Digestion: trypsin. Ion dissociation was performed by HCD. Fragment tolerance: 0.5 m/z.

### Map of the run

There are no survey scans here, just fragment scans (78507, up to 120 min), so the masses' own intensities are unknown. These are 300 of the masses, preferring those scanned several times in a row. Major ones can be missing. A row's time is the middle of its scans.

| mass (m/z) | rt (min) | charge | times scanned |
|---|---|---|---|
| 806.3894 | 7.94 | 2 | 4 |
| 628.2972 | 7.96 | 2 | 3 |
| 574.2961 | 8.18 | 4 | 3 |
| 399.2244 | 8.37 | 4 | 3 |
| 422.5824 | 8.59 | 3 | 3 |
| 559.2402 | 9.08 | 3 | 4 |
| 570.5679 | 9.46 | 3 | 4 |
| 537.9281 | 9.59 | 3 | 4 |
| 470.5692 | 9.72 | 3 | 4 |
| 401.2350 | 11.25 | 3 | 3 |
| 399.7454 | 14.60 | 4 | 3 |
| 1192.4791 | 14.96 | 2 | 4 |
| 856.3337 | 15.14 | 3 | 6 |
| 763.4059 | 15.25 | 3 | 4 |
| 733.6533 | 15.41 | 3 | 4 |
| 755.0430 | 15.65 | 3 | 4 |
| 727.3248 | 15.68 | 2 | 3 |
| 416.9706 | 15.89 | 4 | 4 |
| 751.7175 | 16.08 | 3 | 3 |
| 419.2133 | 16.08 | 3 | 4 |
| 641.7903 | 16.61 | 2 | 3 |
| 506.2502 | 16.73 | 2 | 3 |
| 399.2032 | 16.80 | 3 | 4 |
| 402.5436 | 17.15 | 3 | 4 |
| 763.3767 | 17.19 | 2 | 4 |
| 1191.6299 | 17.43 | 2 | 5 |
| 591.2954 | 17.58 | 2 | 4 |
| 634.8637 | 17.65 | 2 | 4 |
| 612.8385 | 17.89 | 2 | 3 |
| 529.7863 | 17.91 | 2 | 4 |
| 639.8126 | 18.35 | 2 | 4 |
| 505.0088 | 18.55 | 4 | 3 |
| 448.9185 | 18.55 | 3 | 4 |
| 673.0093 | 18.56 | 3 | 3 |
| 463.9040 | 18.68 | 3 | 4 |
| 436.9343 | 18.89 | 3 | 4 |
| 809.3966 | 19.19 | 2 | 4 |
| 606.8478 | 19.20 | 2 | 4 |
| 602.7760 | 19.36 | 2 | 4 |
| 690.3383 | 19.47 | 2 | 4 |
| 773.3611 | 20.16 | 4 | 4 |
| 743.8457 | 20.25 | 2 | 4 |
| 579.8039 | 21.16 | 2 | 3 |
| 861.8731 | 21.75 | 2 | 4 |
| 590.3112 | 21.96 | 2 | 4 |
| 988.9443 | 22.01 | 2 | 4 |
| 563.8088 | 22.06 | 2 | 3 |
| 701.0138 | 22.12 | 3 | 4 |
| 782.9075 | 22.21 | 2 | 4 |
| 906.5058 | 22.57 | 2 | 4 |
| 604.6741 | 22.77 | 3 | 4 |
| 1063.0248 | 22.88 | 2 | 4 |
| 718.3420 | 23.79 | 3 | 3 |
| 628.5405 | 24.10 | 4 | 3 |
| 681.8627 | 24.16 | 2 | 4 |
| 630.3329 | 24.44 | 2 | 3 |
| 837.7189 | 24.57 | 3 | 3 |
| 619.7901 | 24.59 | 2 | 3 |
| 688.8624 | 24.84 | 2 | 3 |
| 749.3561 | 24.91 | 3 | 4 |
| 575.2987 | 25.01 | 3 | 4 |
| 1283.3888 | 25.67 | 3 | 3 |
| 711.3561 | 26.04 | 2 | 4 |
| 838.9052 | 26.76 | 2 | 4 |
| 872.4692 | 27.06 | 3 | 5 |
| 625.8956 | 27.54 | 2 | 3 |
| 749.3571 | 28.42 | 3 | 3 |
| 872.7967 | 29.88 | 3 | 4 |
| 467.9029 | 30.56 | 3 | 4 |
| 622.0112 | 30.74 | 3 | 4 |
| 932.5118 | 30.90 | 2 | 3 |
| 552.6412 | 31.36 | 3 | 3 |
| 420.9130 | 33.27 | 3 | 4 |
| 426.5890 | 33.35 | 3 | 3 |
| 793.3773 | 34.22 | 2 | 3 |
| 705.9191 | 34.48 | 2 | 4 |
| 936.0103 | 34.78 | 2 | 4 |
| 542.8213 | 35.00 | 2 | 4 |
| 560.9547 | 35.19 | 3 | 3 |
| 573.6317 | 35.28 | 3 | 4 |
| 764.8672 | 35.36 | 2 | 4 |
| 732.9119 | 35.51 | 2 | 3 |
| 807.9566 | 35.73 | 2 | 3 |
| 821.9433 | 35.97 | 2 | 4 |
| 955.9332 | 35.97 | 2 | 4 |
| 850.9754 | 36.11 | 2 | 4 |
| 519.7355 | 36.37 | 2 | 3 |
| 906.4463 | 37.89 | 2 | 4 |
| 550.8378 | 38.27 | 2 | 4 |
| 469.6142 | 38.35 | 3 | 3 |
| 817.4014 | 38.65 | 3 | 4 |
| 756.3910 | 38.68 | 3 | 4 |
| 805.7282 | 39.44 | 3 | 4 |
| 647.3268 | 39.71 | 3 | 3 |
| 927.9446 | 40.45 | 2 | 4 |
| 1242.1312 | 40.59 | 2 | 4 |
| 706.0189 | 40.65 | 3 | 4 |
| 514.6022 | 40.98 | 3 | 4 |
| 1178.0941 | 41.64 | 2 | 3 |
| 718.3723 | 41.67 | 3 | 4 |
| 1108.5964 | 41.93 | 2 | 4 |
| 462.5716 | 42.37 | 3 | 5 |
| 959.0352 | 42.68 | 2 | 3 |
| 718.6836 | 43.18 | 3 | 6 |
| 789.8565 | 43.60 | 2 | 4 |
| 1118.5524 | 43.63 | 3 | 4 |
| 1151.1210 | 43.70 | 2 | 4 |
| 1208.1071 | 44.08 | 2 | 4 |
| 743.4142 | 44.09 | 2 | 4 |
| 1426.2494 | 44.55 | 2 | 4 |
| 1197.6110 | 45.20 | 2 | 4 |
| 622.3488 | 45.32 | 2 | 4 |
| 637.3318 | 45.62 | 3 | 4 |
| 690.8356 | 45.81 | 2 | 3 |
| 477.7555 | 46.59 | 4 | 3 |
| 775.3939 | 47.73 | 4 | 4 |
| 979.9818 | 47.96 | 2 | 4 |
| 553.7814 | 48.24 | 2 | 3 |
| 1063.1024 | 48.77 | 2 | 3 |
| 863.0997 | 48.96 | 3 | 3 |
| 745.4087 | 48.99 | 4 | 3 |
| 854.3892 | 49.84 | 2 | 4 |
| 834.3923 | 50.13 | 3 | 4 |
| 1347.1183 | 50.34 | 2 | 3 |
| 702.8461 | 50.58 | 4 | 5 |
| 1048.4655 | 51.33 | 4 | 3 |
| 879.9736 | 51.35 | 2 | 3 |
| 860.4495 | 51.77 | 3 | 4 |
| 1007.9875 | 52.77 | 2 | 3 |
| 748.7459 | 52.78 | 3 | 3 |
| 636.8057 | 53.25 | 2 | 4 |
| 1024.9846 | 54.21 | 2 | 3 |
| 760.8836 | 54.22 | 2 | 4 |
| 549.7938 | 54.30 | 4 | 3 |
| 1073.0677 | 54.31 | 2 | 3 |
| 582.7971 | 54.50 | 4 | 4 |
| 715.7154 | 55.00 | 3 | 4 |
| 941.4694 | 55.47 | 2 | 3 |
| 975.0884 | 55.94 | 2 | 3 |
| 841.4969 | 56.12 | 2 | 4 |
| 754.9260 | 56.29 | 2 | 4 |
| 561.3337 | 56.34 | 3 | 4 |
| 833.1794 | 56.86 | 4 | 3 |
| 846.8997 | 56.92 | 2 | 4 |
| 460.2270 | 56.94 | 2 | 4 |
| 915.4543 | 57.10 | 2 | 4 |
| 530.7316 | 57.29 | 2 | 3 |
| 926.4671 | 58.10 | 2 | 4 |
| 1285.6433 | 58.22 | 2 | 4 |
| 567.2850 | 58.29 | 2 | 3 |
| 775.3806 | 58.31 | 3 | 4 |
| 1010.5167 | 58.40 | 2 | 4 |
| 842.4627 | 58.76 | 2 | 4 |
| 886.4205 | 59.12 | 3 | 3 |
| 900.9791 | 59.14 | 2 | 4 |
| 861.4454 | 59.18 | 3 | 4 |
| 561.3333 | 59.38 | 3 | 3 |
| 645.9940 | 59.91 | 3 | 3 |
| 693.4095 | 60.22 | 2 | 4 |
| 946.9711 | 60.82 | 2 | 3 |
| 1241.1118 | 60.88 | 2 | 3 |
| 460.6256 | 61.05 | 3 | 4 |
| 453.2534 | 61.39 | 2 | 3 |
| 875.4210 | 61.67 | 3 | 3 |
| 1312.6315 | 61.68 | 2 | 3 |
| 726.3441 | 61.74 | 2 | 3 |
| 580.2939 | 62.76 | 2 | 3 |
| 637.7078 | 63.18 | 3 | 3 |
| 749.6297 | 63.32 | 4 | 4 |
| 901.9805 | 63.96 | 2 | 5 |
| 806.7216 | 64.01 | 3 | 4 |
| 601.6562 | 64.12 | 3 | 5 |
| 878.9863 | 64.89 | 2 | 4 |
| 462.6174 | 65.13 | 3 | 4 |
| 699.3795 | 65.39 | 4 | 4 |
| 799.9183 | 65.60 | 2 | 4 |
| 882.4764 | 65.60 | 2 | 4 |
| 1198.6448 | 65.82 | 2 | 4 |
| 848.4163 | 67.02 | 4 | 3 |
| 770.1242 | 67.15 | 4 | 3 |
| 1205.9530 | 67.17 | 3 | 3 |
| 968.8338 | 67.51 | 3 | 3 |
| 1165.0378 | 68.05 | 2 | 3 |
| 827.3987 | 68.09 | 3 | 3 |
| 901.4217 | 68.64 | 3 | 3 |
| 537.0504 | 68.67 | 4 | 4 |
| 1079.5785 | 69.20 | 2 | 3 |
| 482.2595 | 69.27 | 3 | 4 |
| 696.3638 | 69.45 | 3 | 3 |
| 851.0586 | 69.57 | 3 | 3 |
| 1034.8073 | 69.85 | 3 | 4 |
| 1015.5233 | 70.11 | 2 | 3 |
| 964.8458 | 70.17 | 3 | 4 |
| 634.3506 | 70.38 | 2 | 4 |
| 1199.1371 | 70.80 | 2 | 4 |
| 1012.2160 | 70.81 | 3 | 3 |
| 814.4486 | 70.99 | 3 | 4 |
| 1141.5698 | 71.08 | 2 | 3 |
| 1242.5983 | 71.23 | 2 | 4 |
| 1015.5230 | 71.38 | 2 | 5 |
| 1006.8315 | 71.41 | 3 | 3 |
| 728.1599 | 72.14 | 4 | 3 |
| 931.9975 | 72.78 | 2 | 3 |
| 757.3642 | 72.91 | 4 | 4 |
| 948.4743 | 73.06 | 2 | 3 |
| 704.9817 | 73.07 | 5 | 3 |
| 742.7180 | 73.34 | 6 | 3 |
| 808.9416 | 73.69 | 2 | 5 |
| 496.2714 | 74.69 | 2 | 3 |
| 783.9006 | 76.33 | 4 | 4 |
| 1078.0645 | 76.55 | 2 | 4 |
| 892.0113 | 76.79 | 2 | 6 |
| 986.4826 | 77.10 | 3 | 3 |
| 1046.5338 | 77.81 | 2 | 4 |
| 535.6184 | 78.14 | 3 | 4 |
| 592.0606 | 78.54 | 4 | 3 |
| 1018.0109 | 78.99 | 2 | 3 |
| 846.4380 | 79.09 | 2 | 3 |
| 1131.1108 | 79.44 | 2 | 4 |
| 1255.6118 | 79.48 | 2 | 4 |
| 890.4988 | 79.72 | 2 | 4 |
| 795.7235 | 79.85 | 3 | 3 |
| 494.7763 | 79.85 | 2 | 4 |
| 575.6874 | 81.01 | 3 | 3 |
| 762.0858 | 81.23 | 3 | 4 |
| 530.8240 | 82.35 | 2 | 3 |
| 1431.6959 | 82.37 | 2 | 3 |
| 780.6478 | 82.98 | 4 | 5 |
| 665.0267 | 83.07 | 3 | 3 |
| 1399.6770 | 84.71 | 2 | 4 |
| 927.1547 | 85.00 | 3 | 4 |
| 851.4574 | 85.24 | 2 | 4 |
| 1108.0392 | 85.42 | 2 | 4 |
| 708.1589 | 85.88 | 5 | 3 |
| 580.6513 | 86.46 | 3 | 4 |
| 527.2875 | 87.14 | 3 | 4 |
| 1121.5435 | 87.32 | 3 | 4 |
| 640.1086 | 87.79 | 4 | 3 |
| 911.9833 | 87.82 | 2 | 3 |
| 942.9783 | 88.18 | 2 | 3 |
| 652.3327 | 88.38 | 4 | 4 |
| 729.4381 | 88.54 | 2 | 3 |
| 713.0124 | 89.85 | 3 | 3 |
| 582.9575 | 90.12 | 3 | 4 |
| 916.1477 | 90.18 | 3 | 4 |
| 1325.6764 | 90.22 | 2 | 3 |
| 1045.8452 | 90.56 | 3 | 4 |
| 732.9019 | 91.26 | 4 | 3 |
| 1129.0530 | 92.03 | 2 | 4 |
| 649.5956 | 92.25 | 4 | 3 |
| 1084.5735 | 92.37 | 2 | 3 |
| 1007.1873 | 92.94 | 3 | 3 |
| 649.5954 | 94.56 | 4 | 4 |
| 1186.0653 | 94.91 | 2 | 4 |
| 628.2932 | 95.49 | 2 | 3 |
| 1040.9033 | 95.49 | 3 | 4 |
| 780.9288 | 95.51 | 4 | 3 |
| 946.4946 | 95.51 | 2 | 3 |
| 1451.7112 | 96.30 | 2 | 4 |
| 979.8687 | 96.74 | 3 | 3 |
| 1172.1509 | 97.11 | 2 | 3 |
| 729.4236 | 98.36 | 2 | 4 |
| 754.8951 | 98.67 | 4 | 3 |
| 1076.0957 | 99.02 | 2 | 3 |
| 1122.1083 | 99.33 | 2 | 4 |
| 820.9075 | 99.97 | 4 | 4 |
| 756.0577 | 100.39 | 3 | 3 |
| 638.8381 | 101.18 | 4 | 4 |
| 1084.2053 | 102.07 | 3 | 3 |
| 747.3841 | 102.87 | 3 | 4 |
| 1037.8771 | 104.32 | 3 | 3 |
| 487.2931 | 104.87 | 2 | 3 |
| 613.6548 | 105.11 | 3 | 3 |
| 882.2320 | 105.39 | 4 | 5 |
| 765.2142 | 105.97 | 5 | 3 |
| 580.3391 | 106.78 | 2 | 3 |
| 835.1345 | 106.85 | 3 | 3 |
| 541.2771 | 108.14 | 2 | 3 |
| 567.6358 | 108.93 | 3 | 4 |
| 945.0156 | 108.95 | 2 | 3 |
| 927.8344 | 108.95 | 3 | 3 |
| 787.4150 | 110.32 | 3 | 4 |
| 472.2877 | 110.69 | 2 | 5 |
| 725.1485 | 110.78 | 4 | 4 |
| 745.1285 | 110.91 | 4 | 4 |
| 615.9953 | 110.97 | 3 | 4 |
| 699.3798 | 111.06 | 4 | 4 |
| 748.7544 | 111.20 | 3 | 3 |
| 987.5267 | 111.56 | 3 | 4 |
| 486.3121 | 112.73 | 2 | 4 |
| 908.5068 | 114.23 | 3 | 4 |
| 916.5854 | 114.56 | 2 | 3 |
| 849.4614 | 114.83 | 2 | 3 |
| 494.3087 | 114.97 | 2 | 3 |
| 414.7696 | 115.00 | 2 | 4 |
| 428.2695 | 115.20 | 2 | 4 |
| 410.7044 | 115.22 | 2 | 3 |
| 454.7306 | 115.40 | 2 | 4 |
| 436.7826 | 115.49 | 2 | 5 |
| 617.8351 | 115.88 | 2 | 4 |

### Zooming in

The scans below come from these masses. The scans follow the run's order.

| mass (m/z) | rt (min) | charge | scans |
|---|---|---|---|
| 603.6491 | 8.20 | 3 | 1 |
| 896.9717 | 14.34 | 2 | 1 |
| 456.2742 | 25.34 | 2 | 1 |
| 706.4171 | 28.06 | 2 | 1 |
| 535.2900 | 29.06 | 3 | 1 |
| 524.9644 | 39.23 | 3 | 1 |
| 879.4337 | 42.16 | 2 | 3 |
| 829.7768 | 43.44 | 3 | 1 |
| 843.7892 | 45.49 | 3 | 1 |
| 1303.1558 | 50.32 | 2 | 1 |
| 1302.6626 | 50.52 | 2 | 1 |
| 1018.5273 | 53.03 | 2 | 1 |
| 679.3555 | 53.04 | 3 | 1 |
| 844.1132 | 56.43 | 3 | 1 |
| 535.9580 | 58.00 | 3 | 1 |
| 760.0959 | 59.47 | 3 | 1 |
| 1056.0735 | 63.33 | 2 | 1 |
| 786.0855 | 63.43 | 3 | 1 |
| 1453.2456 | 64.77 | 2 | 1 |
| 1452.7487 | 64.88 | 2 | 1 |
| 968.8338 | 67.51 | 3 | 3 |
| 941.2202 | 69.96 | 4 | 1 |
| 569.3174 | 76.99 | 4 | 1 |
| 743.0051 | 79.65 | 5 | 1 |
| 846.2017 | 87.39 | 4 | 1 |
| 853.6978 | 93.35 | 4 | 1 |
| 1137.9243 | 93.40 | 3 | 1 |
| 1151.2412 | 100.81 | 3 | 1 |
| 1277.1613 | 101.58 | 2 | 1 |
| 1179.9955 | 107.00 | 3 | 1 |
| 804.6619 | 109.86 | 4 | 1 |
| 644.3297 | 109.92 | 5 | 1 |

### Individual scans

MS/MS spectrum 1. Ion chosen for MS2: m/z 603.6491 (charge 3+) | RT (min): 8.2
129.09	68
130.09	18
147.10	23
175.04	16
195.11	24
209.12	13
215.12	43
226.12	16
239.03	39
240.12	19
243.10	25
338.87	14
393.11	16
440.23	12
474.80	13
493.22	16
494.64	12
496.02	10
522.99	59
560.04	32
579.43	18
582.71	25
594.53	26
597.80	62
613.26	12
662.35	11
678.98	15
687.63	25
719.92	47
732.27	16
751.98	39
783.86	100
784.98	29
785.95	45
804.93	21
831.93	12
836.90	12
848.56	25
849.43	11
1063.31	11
Candidate peptides:
  LEKDVM[Oxidation]AQRQTFAQK	secure, 99%
Peak assignments:
ion	m/z
y1-H2O	129.09
y1	147.10
a2	215.12
b2	243.10
b7-H2O²⁺	393.11
y7²⁺	440.23
y4	493.22
y13³⁺	522.99
y5	594.53
precursor-H2O³⁺	597.80
y10²⁺	613.26
y11²⁺	662.35
y12²⁺	719.92
b6 or b12²⁺	732.27
y13²⁺	783.86
b14²⁺	831.93
y14²⁺	848.56

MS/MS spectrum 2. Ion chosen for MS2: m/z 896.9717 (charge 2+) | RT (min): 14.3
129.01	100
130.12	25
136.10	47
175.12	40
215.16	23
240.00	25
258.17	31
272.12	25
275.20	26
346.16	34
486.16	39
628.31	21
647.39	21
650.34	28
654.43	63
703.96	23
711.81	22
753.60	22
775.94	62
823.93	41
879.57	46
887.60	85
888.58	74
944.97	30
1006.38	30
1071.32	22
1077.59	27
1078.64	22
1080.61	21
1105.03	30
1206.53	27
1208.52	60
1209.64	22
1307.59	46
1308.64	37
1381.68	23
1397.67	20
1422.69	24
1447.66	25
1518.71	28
Relative to scan 1, this peptide measures about 16.00 Da lighter. Moved by the same mass, divided by the ion's charge: scan 1's b14²⁺ to 823.93, y11²⁺ to 654.43, y12²⁺ to 711.81, y13²⁺ to 775.94.
Candidate peptides:
  LEKDVMAQRQTFAQK	secure, 99%
Peak assignments:
ion	m/z
y1-H2O	129.01
a2	215.16
y2	275.20
y3	346.16
b4	486.16
y11²⁺	654.43
y12²⁺	711.81
y13²⁺	775.94
b14²⁺	823.93
precursor-H2O²⁺	887.60
y8	1006.38
y9	1077.59
y9 13C	1078.64
y10	1208.52
y10 13C	1209.64
y11	1307.59
y11 13C	1308.64
y12	1422.69
b12	1447.66
b13	1518.71

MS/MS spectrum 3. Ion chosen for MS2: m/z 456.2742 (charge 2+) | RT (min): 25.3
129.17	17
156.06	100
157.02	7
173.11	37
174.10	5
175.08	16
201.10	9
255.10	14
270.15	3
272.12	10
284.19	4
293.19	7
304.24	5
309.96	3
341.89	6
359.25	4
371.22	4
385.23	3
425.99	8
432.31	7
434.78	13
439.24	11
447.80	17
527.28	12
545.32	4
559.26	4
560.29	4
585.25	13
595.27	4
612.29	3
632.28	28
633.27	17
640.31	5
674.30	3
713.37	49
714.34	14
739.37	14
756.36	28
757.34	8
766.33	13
Candidate peptides:
  VGDLRVPR	favoured, 80%
  VGLDRVPR	outside chance, 5%
The peaks leave doubt about the order of one residue pair.
Peak assignments for the leading candidate:
ion	m/z
a2	129.17
y1	175.08
y2-NH3 or b3-NH3	255.10
b3 or y2	272.12
y3	371.22
b4	385.23
y4	527.28
a6	612.29

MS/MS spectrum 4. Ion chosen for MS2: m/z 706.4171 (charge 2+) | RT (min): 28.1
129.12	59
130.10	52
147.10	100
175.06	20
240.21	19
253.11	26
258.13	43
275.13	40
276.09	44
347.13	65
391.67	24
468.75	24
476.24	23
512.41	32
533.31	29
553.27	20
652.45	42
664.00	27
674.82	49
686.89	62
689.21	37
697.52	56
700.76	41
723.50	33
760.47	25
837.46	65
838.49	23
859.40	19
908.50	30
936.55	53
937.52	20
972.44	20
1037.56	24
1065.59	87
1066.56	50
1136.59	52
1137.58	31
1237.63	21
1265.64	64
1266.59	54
Candidate peptides:
  IRAVLVAGGVEAEK	secure, 99%
Peak assignments:
ion	m/z
y1-H2O	129.12
y1	147.10
b2-NH3	253.11
y2-H2O	258.13
y2	276.09
y3	347.13
b10²⁺	468.75
y4	476.24
b11²⁺	533.31
b5	553.27
b6	652.45
y7	689.21
precursor-H2O²⁺	697.52
b7	723.50
y8	760.47
b9	837.46
b9 13C	838.49
y9	859.40
a10	908.50
b10	936.55
b10 13C	937.52
y10	972.44
a11	1037.56
b11	1065.59
b11 13C	1066.56
b12	1136.59
b12 13C	1137.58
a13	1237.63
b13	1265.64
b13 13C	1266.59

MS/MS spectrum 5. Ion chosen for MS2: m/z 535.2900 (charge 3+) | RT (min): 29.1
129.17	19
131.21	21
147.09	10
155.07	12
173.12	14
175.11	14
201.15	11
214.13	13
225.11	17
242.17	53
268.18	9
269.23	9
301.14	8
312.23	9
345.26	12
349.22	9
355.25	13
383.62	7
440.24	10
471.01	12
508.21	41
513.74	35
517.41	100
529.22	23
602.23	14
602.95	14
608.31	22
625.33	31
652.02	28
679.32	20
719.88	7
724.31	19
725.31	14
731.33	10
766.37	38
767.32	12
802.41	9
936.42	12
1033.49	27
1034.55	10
Candidate peptides:
  LQISEPGLSAAPHQR	secure, 99%
Peak assignments:
ion	m/z
y1	175.11
a2	214.13
b2-NH3	225.11
b2	242.17
y4²⁺	269.23
y10³⁺	345.26
b3	355.25
y7²⁺	383.62
y3	440.24
y10-H2O²⁺	508.21
y10²⁺	517.41
y5	608.31
y12²⁺	625.33
y6	679.32
y7	766.37
y7 13C	767.32
y9	936.42
y10	1033.49
y10 13C	1034.55

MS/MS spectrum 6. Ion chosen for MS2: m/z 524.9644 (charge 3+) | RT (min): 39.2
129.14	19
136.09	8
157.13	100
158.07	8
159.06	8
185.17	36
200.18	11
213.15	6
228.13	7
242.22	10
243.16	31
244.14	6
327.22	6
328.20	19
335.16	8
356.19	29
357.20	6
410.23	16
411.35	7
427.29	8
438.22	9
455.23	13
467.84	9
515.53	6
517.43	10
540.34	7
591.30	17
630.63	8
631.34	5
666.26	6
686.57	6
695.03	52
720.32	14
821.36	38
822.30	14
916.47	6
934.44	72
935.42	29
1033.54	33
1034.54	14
Candidate peptides:
  ALGANLVLTEGAKGMK	secure, 99%
Peak assignments:
ion	m/z
y1-H2O	129.14
a2	157.13
b2	185.17
b3	242.22
y3	335.16
b5-NH3	410.23
y9²⁺	467.84
y10²⁺	517.43
b6	540.34
y6	591.30
y12²⁺	631.34
y13²⁺	666.26
y14²⁺	695.03
y7	720.32
y8	821.36
y8 13C	822.30
y9-H2O	916.47
y9	934.44
y9 13C	935.42
y10	1033.54
y10 13C	1034.54

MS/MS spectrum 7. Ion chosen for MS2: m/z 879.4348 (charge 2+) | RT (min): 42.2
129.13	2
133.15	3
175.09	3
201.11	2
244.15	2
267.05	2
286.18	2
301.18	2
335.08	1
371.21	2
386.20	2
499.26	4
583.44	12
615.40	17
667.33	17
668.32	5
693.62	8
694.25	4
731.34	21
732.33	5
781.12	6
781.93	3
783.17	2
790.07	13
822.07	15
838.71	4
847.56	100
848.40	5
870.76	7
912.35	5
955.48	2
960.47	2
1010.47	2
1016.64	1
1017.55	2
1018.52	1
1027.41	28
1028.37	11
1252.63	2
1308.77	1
Candidate peptides:
  DQGIDLRNDPLAM[Oxidation]QR	secure, 99%
Peak assignments:
ion	m/z
y1	175.09
b3	301.18
y10²⁺	615.40
y6	731.34
y6 13C	732.33
y14²⁺	822.07
b8	912.35
b9	1027.41
b9 13C	1028.37

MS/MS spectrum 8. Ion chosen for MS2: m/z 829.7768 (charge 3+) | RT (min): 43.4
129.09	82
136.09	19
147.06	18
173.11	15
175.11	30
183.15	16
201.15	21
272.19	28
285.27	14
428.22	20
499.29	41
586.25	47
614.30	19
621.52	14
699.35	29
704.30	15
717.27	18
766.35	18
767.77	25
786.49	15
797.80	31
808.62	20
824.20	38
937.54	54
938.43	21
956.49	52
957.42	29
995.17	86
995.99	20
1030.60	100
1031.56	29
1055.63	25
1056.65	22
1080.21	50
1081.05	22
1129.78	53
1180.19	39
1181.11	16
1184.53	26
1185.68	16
Candidate peptides:
  KTVVADGVGQGYKEVQEISPNLR	secure, 99%
Peak assignments:
ion	m/z
immonium Y	136.09
y1	175.11
b4	428.22
y4 or b5	499.29
y5	586.25
b6	614.30
y6	699.35
b14²⁺	717.27
b15²⁺	766.35
y17²⁺	937.54
y8	956.49
y8 13C	957.42
y18²⁺ or b19²⁺	995.17
y19²⁺	1030.60
y9	1055.63
y20²⁺	1080.21
y21²⁺	1129.78
y22²⁺	1180.19
y10	1184.53
y10 13C	1185.68

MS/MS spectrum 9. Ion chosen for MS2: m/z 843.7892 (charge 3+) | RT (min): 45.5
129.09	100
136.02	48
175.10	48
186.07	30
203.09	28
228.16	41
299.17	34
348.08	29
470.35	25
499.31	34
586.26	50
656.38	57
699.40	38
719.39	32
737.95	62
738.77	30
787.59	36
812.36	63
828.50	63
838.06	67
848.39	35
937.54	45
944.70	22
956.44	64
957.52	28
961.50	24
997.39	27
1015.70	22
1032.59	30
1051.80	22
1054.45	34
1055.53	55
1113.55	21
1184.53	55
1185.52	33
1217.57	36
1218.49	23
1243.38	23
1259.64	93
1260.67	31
Candidate peptides:
  K[Trimethyl]TVVADGVGQGYKEVQEISPNLR	uncertain, 50%
Peak assignments:
ion	m/z
immonium Y	136.02
y1	175.10
b3²⁺	186.07
b4	470.35
y4	499.31
y5	586.26
b6	656.38
y6	699.40
b14²⁺	737.95
b15²⁺	787.59
b8	812.36
y7	828.50
precursor-H2O³⁺	838.06
y17²⁺	937.54
y8	956.44
y8 13C	957.52
b10	997.39
b19²⁺	1015.70
b11	1054.45
y9	1055.53
b21-NH3²⁺	1113.55
y10	1184.53
y10 13C	1185.52
b12	1217.57
b12 13C	1218.49

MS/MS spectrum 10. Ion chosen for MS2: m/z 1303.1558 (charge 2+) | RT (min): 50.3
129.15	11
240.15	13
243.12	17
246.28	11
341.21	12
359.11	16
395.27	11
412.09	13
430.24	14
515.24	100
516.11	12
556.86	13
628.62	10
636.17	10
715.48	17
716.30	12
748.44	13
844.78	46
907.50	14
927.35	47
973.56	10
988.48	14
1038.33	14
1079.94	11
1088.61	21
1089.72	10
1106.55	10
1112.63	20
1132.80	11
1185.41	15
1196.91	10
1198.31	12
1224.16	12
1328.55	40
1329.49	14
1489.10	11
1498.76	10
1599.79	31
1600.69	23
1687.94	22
Candidate peptides:
  SASLAYQN[Deamidated]AVTAVSEGKPDSIPAAEK	uncertain, 50%
  SASLAYQ[Deamidated]NAVTAVSEGKPDSIPAAEK	uncertain, 45%
The doubt is over which residue is modified.
Peak assignments for the leading candidate:
ion	m/z
y1-H2O	129.15
b3	246.28
b4-H2O	341.21
b4	359.11
b5-H2O	412.09
b5	430.24
y5	515.24
y5 13C	516.11
y6	628.62
y7	715.48
b9	907.50
y9	927.35
b10-H2O	988.48
y21²⁺	1088.61
y11	1112.63
y24²⁺	1224.16
y13	1328.55
y13 13C	1329.49
y15	1498.76
y16	1599.79
y16 13C	1600.69

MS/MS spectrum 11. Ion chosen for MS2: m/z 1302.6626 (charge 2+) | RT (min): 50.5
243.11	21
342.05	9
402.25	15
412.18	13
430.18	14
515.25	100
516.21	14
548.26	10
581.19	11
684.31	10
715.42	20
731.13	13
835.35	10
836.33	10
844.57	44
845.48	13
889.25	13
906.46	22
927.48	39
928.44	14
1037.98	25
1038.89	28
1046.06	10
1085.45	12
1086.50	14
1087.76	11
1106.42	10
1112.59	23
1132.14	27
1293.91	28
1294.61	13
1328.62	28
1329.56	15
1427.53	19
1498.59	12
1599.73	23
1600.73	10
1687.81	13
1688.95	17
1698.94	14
Candidate peptides:
  SASLAYQNAVTAVSEGKPDSIPAAEK	probable, 90%
Peak assignments:
ion	m/z
a5	402.25
b5-H2O	412.18
b5	430.18
y5	515.25
y5 13C	516.21
y7	715.42
b8	835.35
b9-NH3	889.25
b9	906.46
y9	927.48
y9 13C	928.44
b11	1106.42
y11	1112.59
precursor-H2O²⁺	1293.91
precursor-NH3²⁺	1294.61
y13	1328.62
y13 13C	1329.56
y16	1599.73
y16 13C	1600.73
y17	1698.94

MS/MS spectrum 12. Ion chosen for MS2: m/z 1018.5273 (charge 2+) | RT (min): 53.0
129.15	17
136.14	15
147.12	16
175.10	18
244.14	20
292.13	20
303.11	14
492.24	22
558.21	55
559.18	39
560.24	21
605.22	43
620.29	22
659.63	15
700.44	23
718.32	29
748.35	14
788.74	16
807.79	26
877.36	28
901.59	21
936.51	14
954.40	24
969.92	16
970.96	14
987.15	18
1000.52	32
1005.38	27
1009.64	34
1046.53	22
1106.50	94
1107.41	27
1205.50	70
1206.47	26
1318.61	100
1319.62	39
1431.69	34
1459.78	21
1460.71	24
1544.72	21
Candidate peptides:
  AYGAELILVTKEQGMEGAR	secure, 99%
Peak assignments:
ion	m/z
immonium Y	136.14
y1	175.10
b3	292.13
y3	303.11
b5	492.24
b6	605.22
y6	620.29
b7	718.32
y7	748.35
y8	877.36
y17²⁺	901.59
y9	1005.38
precursor-H2O²⁺	1009.64
y10	1106.50
y10 13C	1107.41
y11	1205.50
y11 13C	1206.47
y12	1318.61
y12 13C	1319.62
y13	1431.69
y14	1544.72

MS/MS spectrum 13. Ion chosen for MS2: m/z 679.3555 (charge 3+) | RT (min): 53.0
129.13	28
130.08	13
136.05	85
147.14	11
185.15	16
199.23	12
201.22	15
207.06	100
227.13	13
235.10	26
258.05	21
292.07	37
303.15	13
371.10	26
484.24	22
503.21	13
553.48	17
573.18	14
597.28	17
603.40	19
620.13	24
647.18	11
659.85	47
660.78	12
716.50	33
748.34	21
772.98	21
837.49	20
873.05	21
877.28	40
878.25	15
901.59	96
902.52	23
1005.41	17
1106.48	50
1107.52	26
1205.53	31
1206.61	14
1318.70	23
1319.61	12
The same neutral mass as scan 12, in a different charge state and at about the same time. Shared peaks include scan 12's y6, y7, y8, y9, y10, y11, y12 and y17²⁺.
Candidate peptides:
  AYGAELILVTKEQGMEGAR	secure, 99%
Peak assignments:
ion	m/z
immonium Y	136.05
a2	207.06
b2	235.10
b3	292.07
y3	303.15
y9²⁺	503.21
y11²⁺	603.40
y6	620.13
y12²⁺	659.85
y13²⁺	716.50
y7	748.34
y14²⁺	772.98
y15²⁺	837.49
y16²⁺	873.05
y8	877.28
y8 13C	878.25
y17²⁺	901.59
y9	1005.41
y10	1106.48
y10 13C	1107.52
y11	1205.53
y11 13C	1206.61
y12	1318.70
y12 13C	1319.61

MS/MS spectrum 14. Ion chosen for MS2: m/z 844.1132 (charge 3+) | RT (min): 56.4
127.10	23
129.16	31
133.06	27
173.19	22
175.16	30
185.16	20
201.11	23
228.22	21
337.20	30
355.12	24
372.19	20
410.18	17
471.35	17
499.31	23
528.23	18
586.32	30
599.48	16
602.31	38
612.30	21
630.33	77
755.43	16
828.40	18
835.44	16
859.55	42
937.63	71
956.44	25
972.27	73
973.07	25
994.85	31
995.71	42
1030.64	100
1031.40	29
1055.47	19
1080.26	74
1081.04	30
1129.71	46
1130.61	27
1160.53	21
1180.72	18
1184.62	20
Relative to scan 8, the neutral mass is about 43.01 Da heavier. Recurring here: that scan's y1, y5, y8, y10, y17²⁺, y19²⁺, y20²⁺ and y21²⁺. Shifted by that mass: that scan's b4 to 471.35.
Candidate peptides:
  K[Carbamyl]TVVADGVGQGYKEVQEISPNLR	favoured, 70%
  [Carbamyl]-KTVVADGVGQGYKEVQEISPNLR	outside chance, 5%
The doubt is over which residue is modified.
Peak assignments for the leading candidate:
ion	m/z
y1	175.16
b3-NH3	355.12
b3	372.19
b4	471.35
y4	499.31
b11²⁺ or y9²⁺	528.23
y5	586.32
y7	828.40
y15²⁺	859.55
y17²⁺	937.63
y8	956.44
y18²⁺	994.85
y19²⁺	1030.64
b11 or y9	1055.47
y20²⁺	1080.26
y21²⁺	1129.71
y10	1184.62

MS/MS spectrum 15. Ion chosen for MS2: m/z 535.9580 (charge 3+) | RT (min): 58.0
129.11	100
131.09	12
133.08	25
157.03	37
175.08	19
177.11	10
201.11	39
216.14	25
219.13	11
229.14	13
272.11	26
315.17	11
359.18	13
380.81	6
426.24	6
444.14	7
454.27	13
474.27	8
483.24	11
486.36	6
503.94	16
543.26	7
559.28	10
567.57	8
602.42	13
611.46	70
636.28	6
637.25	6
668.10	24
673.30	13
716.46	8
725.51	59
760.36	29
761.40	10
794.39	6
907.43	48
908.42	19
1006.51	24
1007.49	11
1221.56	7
Candidate peptides:
  GVDISQVFSAKDIAR	secure, 99%
Peak assignments:
ion	m/z
a2	129.11
b2	157.03
y1	175.08
b3	272.11
y3	359.18
y7²⁺	380.81
a5	444.14
y8²⁺ or b5-H2O	454.27
y4	474.27
y9²⁺	503.94
y10-NH3²⁺ or y10-H2O²⁺	559.28
y10²⁺	567.57
y5 or y11-H2O²⁺	602.42
y11²⁺	611.46
y12²⁺	668.10
y6	673.30
b14²⁺ or y13-H2O²⁺	716.46
y13²⁺	725.51
y7	760.36
y7 13C	761.40
y8	907.43
y8 13C	908.42
y9	1006.51
y9 13C	1007.49
y11	1221.56

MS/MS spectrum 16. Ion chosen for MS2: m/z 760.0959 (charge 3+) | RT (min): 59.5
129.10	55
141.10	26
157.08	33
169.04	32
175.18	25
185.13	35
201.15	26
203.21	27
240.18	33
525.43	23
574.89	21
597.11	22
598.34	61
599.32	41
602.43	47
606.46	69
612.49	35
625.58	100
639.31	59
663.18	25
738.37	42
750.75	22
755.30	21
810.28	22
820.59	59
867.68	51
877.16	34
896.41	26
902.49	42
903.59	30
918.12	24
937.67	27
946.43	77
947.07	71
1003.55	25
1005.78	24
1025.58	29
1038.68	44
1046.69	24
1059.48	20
Candidate peptides:
  RGVLKPGVELVEPTSGNTGIALA	secure, 99%
Peak assignments:
ion	m/z
a1	129.10
b3²⁺	157.08
y2-H2O	185.13
y2	203.21
b10²⁺	525.43
b11²⁺	574.89
b18³⁺	612.49
b12²⁺	639.31
b14²⁺	738.37
b16²⁺	810.28
b17²⁺	867.68
b18²⁺ or y19-H2O²⁺	918.12
b19-H2O²⁺	937.67
b19²⁺	946.43
b20²⁺	1003.55
b21²⁺	1038.68

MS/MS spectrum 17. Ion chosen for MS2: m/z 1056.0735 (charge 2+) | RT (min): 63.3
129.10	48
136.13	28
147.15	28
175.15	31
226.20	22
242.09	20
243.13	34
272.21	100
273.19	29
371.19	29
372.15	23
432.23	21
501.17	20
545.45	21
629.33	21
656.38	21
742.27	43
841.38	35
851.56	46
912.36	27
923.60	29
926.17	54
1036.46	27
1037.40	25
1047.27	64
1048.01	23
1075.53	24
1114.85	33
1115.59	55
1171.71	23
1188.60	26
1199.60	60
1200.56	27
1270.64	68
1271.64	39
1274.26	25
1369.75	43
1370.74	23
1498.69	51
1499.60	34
Candidate peptides:
  LEQNKEVAYLSYQLATIK	secure, 99%
Peak assignments:
ion	m/z
y1-H2O	129.10
immonium Y	136.13
y1	147.15
y2-H2O	242.09
b2	243.13
b3	371.19
y4	432.23
y5	545.45
y6-NH3	656.38
b6	742.27
b7	841.38
b8	912.36
y8	923.60
y9	1036.46
precursor-H2O²⁺	1047.27
precursor-NH3²⁺	1048.01
b9	1075.53
b10-NH3	1171.71
b10	1188.60
y10	1199.60
y10 13C	1200.56
y11	1270.64
y11 13C	1271.64
y12	1369.75
y12 13C	1370.74
y13	1498.69
y13 13C	1499.60

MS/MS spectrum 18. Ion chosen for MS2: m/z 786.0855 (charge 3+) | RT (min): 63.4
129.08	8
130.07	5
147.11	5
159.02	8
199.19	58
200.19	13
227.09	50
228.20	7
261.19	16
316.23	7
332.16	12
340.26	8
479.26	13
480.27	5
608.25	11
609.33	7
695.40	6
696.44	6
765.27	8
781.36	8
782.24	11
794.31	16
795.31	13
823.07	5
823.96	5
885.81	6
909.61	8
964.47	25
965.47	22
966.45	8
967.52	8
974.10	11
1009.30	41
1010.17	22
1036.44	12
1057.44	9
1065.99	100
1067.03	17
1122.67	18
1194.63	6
Candidate peptides:
  ILLAQRPAQSDQAGLWEFAGGK	secure, 99%
Peak assignments:
ion	m/z
y1-H2O	129.08
y1	147.11
immonium W	159.02
a2	199.19
b2	227.09
y3	261.19
y4	332.16
b3	340.26
y5	479.26
y5 13C	480.27
y6	608.25
b6	695.40
b15²⁺	782.24
y7	794.31
y17²⁺	909.61
y9	964.47
y19²⁺	1009.30
y20²⁺	1065.99

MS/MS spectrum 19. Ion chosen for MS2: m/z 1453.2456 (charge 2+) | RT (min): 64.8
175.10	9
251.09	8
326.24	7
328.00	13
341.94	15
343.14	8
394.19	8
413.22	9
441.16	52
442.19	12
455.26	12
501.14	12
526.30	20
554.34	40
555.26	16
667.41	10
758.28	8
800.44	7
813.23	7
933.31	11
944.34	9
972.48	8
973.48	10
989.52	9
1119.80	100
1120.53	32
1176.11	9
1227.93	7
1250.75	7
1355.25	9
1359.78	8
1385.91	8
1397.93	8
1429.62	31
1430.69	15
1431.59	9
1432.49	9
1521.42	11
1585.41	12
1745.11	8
Candidate peptides:
  ILDVLIPPAKN[Deamidated]NWGQTEQQQEPSAAR picked at isotope +1	outside chance, 30%
  ILDVLIPPAKNN[Deamidated]WGQTEQQQEPSAAR picked at isotope +1	outside chance, 20%
  ILDVLIPPAKNNWGQTEQQ[Deamidated]QEPSAAR picked at isotope +1	outside chance, 15%
  ILDVLIPPAKNNWGQ[Deamidated]TEQQQEPSAAR picked at isotope +1	outside chance, 10%
Peak assignments for the leading candidate:
ion	m/z
y1	175.10
a4	413.22
b4	441.16
b4 13C	442.19
y5	501.14
a5	526.30
b5	554.34
b5 13C	555.26
b6	667.41
y7	758.28
y20²⁺	1119.80
y21²⁺	1176.11
y13	1429.62
y13 13C	1430.69

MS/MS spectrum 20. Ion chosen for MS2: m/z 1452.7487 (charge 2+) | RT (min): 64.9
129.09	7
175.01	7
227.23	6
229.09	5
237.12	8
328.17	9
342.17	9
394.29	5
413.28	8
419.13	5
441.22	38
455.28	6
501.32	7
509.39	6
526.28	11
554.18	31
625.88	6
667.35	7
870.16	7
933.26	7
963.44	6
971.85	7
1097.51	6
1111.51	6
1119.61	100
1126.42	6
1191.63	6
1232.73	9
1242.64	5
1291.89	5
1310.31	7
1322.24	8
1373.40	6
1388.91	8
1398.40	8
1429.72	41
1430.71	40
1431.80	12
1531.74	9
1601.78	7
Candidate peptides:
  ILDVLIPPAKNNWGQTEQQQ[Deamidated]EPSAAR	outside chance, 25%
  ILDVLIPPAKNNWGQTEQQ[Deamidated]QEPSAAR	outside chance, 20%
  ILDVLIPPAKNNWGQTEQ[Deamidated]QQEPSAAR	outside chance, 15%
  ILDVLIPPAKNNWGQ[Deamidated]TEQQQEPSAAR	outside chance, 15%
The doubt is over which residue is modified.
Peak assignments for the leading candidate:
ion	m/z
y1	175.01
b2	227.23
y2-NH3	229.09
b3	342.17
a4	413.28
b4	441.22
y5	501.32
a5	526.28
b5	554.18
b6	667.35
y20²⁺	1119.61
y10-H2O	1126.42
y22²⁺	1232.73
y12	1373.40
b14	1531.74

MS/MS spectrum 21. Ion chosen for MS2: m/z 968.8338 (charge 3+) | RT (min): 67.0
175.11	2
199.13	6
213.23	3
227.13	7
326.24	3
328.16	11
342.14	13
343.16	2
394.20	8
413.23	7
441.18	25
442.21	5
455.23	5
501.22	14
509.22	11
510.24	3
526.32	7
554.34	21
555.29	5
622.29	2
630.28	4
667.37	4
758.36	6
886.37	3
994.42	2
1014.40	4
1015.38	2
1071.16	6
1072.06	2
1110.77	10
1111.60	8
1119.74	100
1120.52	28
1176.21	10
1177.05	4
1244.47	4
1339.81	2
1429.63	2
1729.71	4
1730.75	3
Candidate peptides:
  ILDVLIPPAKN[Deamidated]NWGQTEQQQEPSAAR	uncertain, 50%
  ILDVLIPPAKNN[Deamidated]WGQTEQQQEPSAAR	uncertain, 45%
The doubt is over which residue is modified.
Peak assignments for the leading candidate:
ion	m/z
y1	175.11
a2	199.13
b2	227.13
b3	342.14
a4	413.23
b4	441.18
b4 13C	442.21
y5	501.22
a5	526.32
b5	554.34
b5 13C	555.29
y6	630.28
b6	667.37
y7	758.36
y8	886.37
y9	1014.40
y9 13C	1015.38
y19²⁺	1071.16
y20-H2O²⁺	1110.77
y20²⁺	1119.74
y21²⁺	1176.21
y11	1244.47
y24²⁺	1339.81
y13	1429.63
y15	1729.71
y15 13C	1730.75

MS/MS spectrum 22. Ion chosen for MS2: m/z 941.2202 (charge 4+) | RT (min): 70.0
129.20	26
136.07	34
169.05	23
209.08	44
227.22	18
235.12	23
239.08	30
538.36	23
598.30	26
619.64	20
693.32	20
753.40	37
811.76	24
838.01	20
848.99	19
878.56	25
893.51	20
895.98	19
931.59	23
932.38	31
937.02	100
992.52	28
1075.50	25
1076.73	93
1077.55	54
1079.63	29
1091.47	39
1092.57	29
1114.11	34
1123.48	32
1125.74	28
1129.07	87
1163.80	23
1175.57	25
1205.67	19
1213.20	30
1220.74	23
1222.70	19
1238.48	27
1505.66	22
Candidate peptides:
  HTAIDGGTFQNEITDRNVMGVPAVFVNGKEFGQGR	probable, 90%
Peak assignments:
ion	m/z
y4²⁺	209.08
b2	239.08
b5	538.36
y17³⁺	598.30
y6	693.32
b8	753.40
y8	878.56
precursor-H2O⁴⁺	937.02
y9	992.52
y30³⁺	1075.50
b20²⁺	1079.63
y10	1091.47
y10 13C	1092.57
y31³⁺	1114.11
b21²⁺	1129.07
y33³⁺	1175.57
b23²⁺	1213.20
y11-H2O	1220.74
y11	1238.48
y14 or y27²⁺	1505.66

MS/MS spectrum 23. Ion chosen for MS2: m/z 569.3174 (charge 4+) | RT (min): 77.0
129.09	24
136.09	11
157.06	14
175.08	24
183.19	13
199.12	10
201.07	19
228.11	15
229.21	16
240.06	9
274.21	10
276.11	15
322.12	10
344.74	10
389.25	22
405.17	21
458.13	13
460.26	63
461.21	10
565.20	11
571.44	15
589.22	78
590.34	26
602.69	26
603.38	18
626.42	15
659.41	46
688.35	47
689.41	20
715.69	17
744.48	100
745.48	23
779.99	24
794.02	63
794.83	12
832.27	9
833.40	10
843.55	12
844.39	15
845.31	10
Candidate peptides:
  KELVGEYGRGDLIGVVEALTR	secure, 99%
Peak assignments:
ion	m/z
immonium Y	136.09
y1-H2O	157.06
y1	175.08
b2-H2O	240.06
y2	276.11
y6²⁺	344.74
y3	389.25
y4	460.26
y4 13C	461.21
y5	589.22
y5 13C	590.34
b11²⁺ or y17³⁺	602.69
b12²⁺	659.41
y6	688.35
y6 13C	689.41
b14²⁺	744.48
b15²⁺	794.02
b16²⁺	843.55
y8	844.39
y8 13C	845.31

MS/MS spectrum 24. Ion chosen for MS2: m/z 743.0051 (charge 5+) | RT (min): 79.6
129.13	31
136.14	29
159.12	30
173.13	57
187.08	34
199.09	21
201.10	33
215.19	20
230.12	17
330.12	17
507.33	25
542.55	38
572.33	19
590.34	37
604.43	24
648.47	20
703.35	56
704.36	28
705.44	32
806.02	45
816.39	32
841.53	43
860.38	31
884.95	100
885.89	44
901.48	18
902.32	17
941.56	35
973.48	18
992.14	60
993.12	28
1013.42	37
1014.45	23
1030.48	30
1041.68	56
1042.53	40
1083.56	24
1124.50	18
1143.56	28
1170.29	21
Candidate peptides:
  SLFK[Acetyl]LQTLGLTQGTVVTISAEGEDEQKAVEHLVK	outside chance, 35%
Peak assignments:
ion	m/z
y1-H2O	129.13
a2	173.13
b2	201.10
b3-H2O	330.12
b10²⁺	572.33
y11²⁺	648.47
y14²⁺	806.02
y15²⁺	841.53
b7	860.38
y16²⁺	884.95
y17²⁺	941.56
b8	973.48
y18²⁺	992.14
b9	1030.48
y19²⁺	1041.68
b10	1143.56
y22²⁺	1170.29

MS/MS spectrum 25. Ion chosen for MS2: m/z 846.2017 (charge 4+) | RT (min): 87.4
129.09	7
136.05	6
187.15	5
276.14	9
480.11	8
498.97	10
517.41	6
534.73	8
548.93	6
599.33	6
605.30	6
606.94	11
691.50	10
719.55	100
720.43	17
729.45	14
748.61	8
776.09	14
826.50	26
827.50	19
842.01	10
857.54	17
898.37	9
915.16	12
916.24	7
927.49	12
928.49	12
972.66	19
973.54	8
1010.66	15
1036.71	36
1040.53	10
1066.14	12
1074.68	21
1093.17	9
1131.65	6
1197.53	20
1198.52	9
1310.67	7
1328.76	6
Candidate peptides:
  GEEVDRIVGLEIGADDYIPKPFNPRELLAR	probable, 90%
Peak assignments:
ion	m/z
immonium Y	136.05
b2	187.15
b10²⁺	534.73
b11²⁺	599.33
y10²⁺	606.94
y18³⁺	691.50
y12²⁺	719.55
y19³⁺	729.45
y13²⁺	776.09
precursor-H2O⁴⁺	842.01
y14²⁺	857.54
b8	898.37
y15²⁺	915.16
a9	927.49
y16²⁺	972.66
y18²⁺	1036.71
a10 or b28-H2O³⁺	1040.53
y28³⁺	1066.14
y19²⁺	1093.17
b11	1197.53
b11 13C	1198.52
b12	1310.67

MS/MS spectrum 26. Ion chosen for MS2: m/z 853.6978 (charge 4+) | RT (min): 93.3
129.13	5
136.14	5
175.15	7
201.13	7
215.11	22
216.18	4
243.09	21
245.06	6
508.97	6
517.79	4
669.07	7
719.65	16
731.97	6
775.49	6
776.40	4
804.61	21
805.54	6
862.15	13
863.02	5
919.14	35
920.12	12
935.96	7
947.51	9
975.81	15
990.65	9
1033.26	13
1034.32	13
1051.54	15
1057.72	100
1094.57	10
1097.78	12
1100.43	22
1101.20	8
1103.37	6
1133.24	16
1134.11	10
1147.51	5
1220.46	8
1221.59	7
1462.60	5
Candidate peptides:
  LESNYLRGTIAEDLNDGLTGGFKGDNFLLIR	secure, 99%
Peak assignments:
ion	m/z
immonium Y	136.14
y1	175.15
y3²⁺	201.13
a2	215.11
b2	243.09
b9²⁺	517.79
y12²⁺	669.07
y13²⁺	719.65
y6	775.49
y15²⁺	804.61
y16²⁺	862.15
y17²⁺	919.14
y26³⁺	935.96
y8	947.51
y18²⁺	975.81
y27³⁺	990.65
y19²⁺	1033.26
b9	1034.32
y29-H2O³⁺ or y29-NH3³⁺	1051.54
y30-H2O³⁺ or y30-NH3³⁺	1094.57
y20²⁺	1097.78
y30³⁺	1100.43
y21²⁺	1133.24
b10	1147.51
b13	1462.60

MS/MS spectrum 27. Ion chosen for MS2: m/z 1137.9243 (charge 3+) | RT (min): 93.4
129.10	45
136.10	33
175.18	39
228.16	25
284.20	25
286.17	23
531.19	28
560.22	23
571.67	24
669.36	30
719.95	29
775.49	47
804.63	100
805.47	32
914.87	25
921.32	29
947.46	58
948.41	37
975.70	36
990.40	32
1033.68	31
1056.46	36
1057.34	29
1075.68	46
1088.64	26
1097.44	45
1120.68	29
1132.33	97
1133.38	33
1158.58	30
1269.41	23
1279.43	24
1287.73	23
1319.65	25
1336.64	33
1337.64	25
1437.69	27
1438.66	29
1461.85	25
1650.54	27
The same neutral mass as scan 26, at another charge and at about the same time. The peaks in common include scan 26's y1, y6, y8, y12²⁺, y15²⁺, y18²⁺, y20²⁺ and y27³⁺.
Candidate peptides:
  LESNYLRGTIAEDLNDGLTGGFKGDNFLLIR	probable, 90%
Peak assignments:
ion	m/z
immonium Y	136.10
y1	175.18
y12²⁺	669.36
y6	775.49
y15²⁺	804.63
y8	947.46
y8 13C	948.41
y18²⁺	975.70
y27³⁺	990.40
y9	1075.68
y20-H2O²⁺	1088.64
y20²⁺	1097.44
y11	1279.43
y12	1336.64
y12 13C	1337.64
y13	1437.69
y13 13C	1438.66

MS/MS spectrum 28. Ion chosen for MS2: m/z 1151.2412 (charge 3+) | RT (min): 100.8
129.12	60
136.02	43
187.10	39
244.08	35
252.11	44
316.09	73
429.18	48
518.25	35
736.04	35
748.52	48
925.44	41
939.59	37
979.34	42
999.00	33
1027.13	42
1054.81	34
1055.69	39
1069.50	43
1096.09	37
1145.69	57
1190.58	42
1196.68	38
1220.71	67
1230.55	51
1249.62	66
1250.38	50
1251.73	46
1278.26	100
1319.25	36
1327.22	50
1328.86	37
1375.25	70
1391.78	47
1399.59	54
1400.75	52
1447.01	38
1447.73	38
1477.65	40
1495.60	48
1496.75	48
Candidate peptides:
  WELLQQVDTSTRTHN[Deamidated]LEPYFESFINNLR	favoured, 65%
Peak assignments:
ion	m/z
immonium Y	136.02
b2	316.09
b3	429.18
b17²⁺	1027.13
b26³⁺	1055.69
y20²⁺	1220.71
b20²⁺	1230.55
y21²⁺	1278.26
y23²⁺	1391.78
y11	1399.59
y11 13C	1400.75

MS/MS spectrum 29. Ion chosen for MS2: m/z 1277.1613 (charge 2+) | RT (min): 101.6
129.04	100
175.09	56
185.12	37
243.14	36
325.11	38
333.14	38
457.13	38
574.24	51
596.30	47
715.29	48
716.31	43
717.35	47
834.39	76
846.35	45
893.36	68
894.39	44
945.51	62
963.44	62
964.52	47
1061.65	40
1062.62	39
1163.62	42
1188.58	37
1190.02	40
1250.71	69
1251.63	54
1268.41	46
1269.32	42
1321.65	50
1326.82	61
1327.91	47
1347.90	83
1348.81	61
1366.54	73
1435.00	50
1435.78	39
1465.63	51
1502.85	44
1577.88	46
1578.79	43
Candidate peptides:
  LDTTKGVLFLVDTWGGSPFNAASR picked at isotope +1	favoured, 65%
  LDTTKGVLFLVDTWGGSPFN[Deamidated]AASR	outside chance, 5%
The 1 Da shift has two readings: isotope or deamidation.
Peak assignments for the leading candidate:
ion	m/z
y1	175.09
y3	333.14
b7	715.29
y10	963.44
y10 13C	964.52
y20²⁺	1061.65
y12	1250.71
y12 13C	1251.63
y15	1577.88
y15 13C	1578.79

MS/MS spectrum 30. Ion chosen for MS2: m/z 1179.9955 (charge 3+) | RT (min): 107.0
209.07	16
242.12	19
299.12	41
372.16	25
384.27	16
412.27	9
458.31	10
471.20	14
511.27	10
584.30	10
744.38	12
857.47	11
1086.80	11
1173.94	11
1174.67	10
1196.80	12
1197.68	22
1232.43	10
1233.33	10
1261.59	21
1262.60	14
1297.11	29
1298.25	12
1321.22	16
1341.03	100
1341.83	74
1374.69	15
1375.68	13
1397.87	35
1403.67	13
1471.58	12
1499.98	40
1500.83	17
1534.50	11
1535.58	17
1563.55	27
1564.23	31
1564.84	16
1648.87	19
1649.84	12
Candidate peptides:
  IQGIGAGFIPANLDLKLVDKVIGITNEEAISTAR picked at isotope +1	outside chance, 20%
  IQGIGAGFIPANLDLKLVDKVIGITN[Deamidated]EEAISTAR	outside chance, 15%
  IQGIGAGFIPAN[Deamidated]LDLKLVDKVIGITNEEAISTAR	outside chance, 15%
Peak assignments for the leading candidate:
ion	m/z
b2	242.12
b3	299.12
a4	384.27
b4	412.27
b8	744.38
b9	857.47
precursor-H2O³⁺	1173.94
y12	1261.59
y12 13C	1262.60
y25²⁺	1341.03
y13	1374.69
y13 13C	1375.68
y30²⁺	1563.55
y32²⁺	1648.87

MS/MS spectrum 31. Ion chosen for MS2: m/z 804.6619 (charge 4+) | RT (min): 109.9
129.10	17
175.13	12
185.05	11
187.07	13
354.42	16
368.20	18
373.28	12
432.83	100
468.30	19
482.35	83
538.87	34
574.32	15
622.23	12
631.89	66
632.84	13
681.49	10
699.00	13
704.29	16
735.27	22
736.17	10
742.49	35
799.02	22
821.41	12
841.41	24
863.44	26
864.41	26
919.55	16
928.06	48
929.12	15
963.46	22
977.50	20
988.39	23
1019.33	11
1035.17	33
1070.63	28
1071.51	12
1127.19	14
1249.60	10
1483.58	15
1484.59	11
Candidate peptides:
  SGLRHAIEVLADVEEISFNFFHSEDVVR	secure, 99%
Peak assignments:
ion	m/z
y1	175.13
y3²⁺	187.07
b7²⁺	368.20
y3	373.28
b8²⁺	432.83
b9²⁺	482.35
b10²⁺	538.87
b11²⁺	574.32
b6	622.23
b12²⁺	631.89
b13²⁺	681.49
y11²⁺	699.00
y6	704.29
b7	735.27
b7 13C	736.17
y12²⁺	742.49
y13²⁺	799.02
y7	841.41
y14²⁺	863.44
y15²⁺	928.06
b9	963.46
y16²⁺	977.50
y8	988.39
y17²⁺	1035.17
y18²⁺	1070.63
y19²⁺	1127.19
y10	1249.60
y12	1483.58
y12 13C	1484.59

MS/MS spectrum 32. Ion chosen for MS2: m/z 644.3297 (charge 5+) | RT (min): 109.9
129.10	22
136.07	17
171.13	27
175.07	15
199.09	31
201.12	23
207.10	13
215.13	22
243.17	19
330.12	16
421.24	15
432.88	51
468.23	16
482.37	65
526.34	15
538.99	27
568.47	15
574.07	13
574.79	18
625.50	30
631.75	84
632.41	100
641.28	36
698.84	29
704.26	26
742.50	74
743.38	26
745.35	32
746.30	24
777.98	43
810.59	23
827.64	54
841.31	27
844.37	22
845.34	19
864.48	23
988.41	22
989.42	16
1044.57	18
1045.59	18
Candidate peptides:
  SGLRHAIEVLADVEEISFNFFHSEDVVR picked at isotope +2	secure, 98%
Peak assignments:
ion	m/z
y1	175.07
y7²⁺	421.24
b8²⁺	432.88
b9²⁺	482.37
b10²⁺	538.99
y9²⁺	568.47
b11²⁺	574.79
y10²⁺	625.50
b12²⁺	631.75
y11²⁺	698.84
y6	704.26
y12²⁺	742.50
b15²⁺	810.59
y21³⁺	827.64
y7	841.31
b8	864.48
y8	988.41
y8 13C	989.42

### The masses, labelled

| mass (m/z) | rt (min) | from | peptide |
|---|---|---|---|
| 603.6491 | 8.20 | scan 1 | LEKDVM[Oxidation]AQRQTFAQK |
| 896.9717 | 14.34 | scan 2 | LEKDVMAQRQTFAQK |
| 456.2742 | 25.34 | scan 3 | VGDLRVPR (uncertain) |
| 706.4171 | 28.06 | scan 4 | IRAVLVAGGVEAEK |
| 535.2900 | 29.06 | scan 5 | LQISEPGLSAAPHQR |
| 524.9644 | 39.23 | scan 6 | ALGANLVLTEGAKGMK |
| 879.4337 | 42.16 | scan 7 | DQGIDLRNDPLAM[Oxidation]QR |
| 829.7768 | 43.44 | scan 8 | KTVVADGVGQGYKEVQEISPNLR |
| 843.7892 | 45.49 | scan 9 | K[Trimethyl]TVVADGVGQGYKEVQEISPNLR (only a guess) |
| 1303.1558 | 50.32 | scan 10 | SASLAYQN[Deamidated]AVTAVSEGKPDSIPAAEK (site uncertain) |
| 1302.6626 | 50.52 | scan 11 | SASLAYQNAVTAVSEGKPDSIPAAEK |
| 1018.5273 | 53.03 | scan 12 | AYGAELILVTKEQGMEGAR |
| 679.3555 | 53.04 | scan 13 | AYGAELILVTKEQGMEGAR |
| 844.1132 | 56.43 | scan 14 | K[Carbamyl]TVVADGVGQGYKEVQEISPNLR (uncertain) |
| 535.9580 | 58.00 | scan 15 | GVDISQVFSAKDIAR |
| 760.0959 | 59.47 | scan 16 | RGVLKPGVELVEPTSGNTGIALA |
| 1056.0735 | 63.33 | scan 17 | LEQNKEVAYLSYQLATIK |
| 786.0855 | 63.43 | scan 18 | ILLAQRPAQSDQAGLWEFAGGK |
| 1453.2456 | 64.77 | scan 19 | ILDVLIPPAKN[Deamidated]NWGQTEQQQEPSAAR picked at isotope +1 (only a guess) |
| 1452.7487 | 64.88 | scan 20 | ILDVLIPPAKNNWGQTEQQQ[Deamidated]EPSAAR (only a guess) |
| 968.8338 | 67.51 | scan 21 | ILDVLIPPAKN[Deamidated]NWGQTEQQQEPSAAR (site uncertain) |
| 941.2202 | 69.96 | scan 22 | HTAIDGGTFQNEITDRNVMGVPAVFVNGKEFGQGR |
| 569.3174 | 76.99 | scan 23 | KELVGEYGRGDLIGVVEALTR |
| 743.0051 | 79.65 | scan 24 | SLFK[Acetyl]LQTLGLTQGTVVTISAEGEDEQKAVEHLVK (only a guess) |
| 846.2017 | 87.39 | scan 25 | GEEVDRIVGLEIGADDYIPKPFNPRELLAR |
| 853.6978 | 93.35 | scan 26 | LESNYLRGTIAEDLNDGLTGGFKGDNFLLIR |
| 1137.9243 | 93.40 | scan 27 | LESNYLRGTIAEDLNDGLTGGFKGDNFLLIR |
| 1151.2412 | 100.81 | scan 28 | WELLQQVDTSTRTHN[Deamidated]LEPYFESFINNLR (uncertain) |
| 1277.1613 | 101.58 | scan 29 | LDTTKGVLFLVDTWGGSPFNAASR picked at isotope +1 (uncertain) |
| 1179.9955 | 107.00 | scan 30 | IQGIGAGFIPANLDLKLVDKVIGITNEEAISTAR picked at isotope +1 (only a guess) |
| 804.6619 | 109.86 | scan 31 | SGLRHAIEVLADVEEISFNFFHSEDVVR |
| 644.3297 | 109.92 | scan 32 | SGLRHAIEVLADVEEISFNFFHSEDVVR picked at isotope +2 |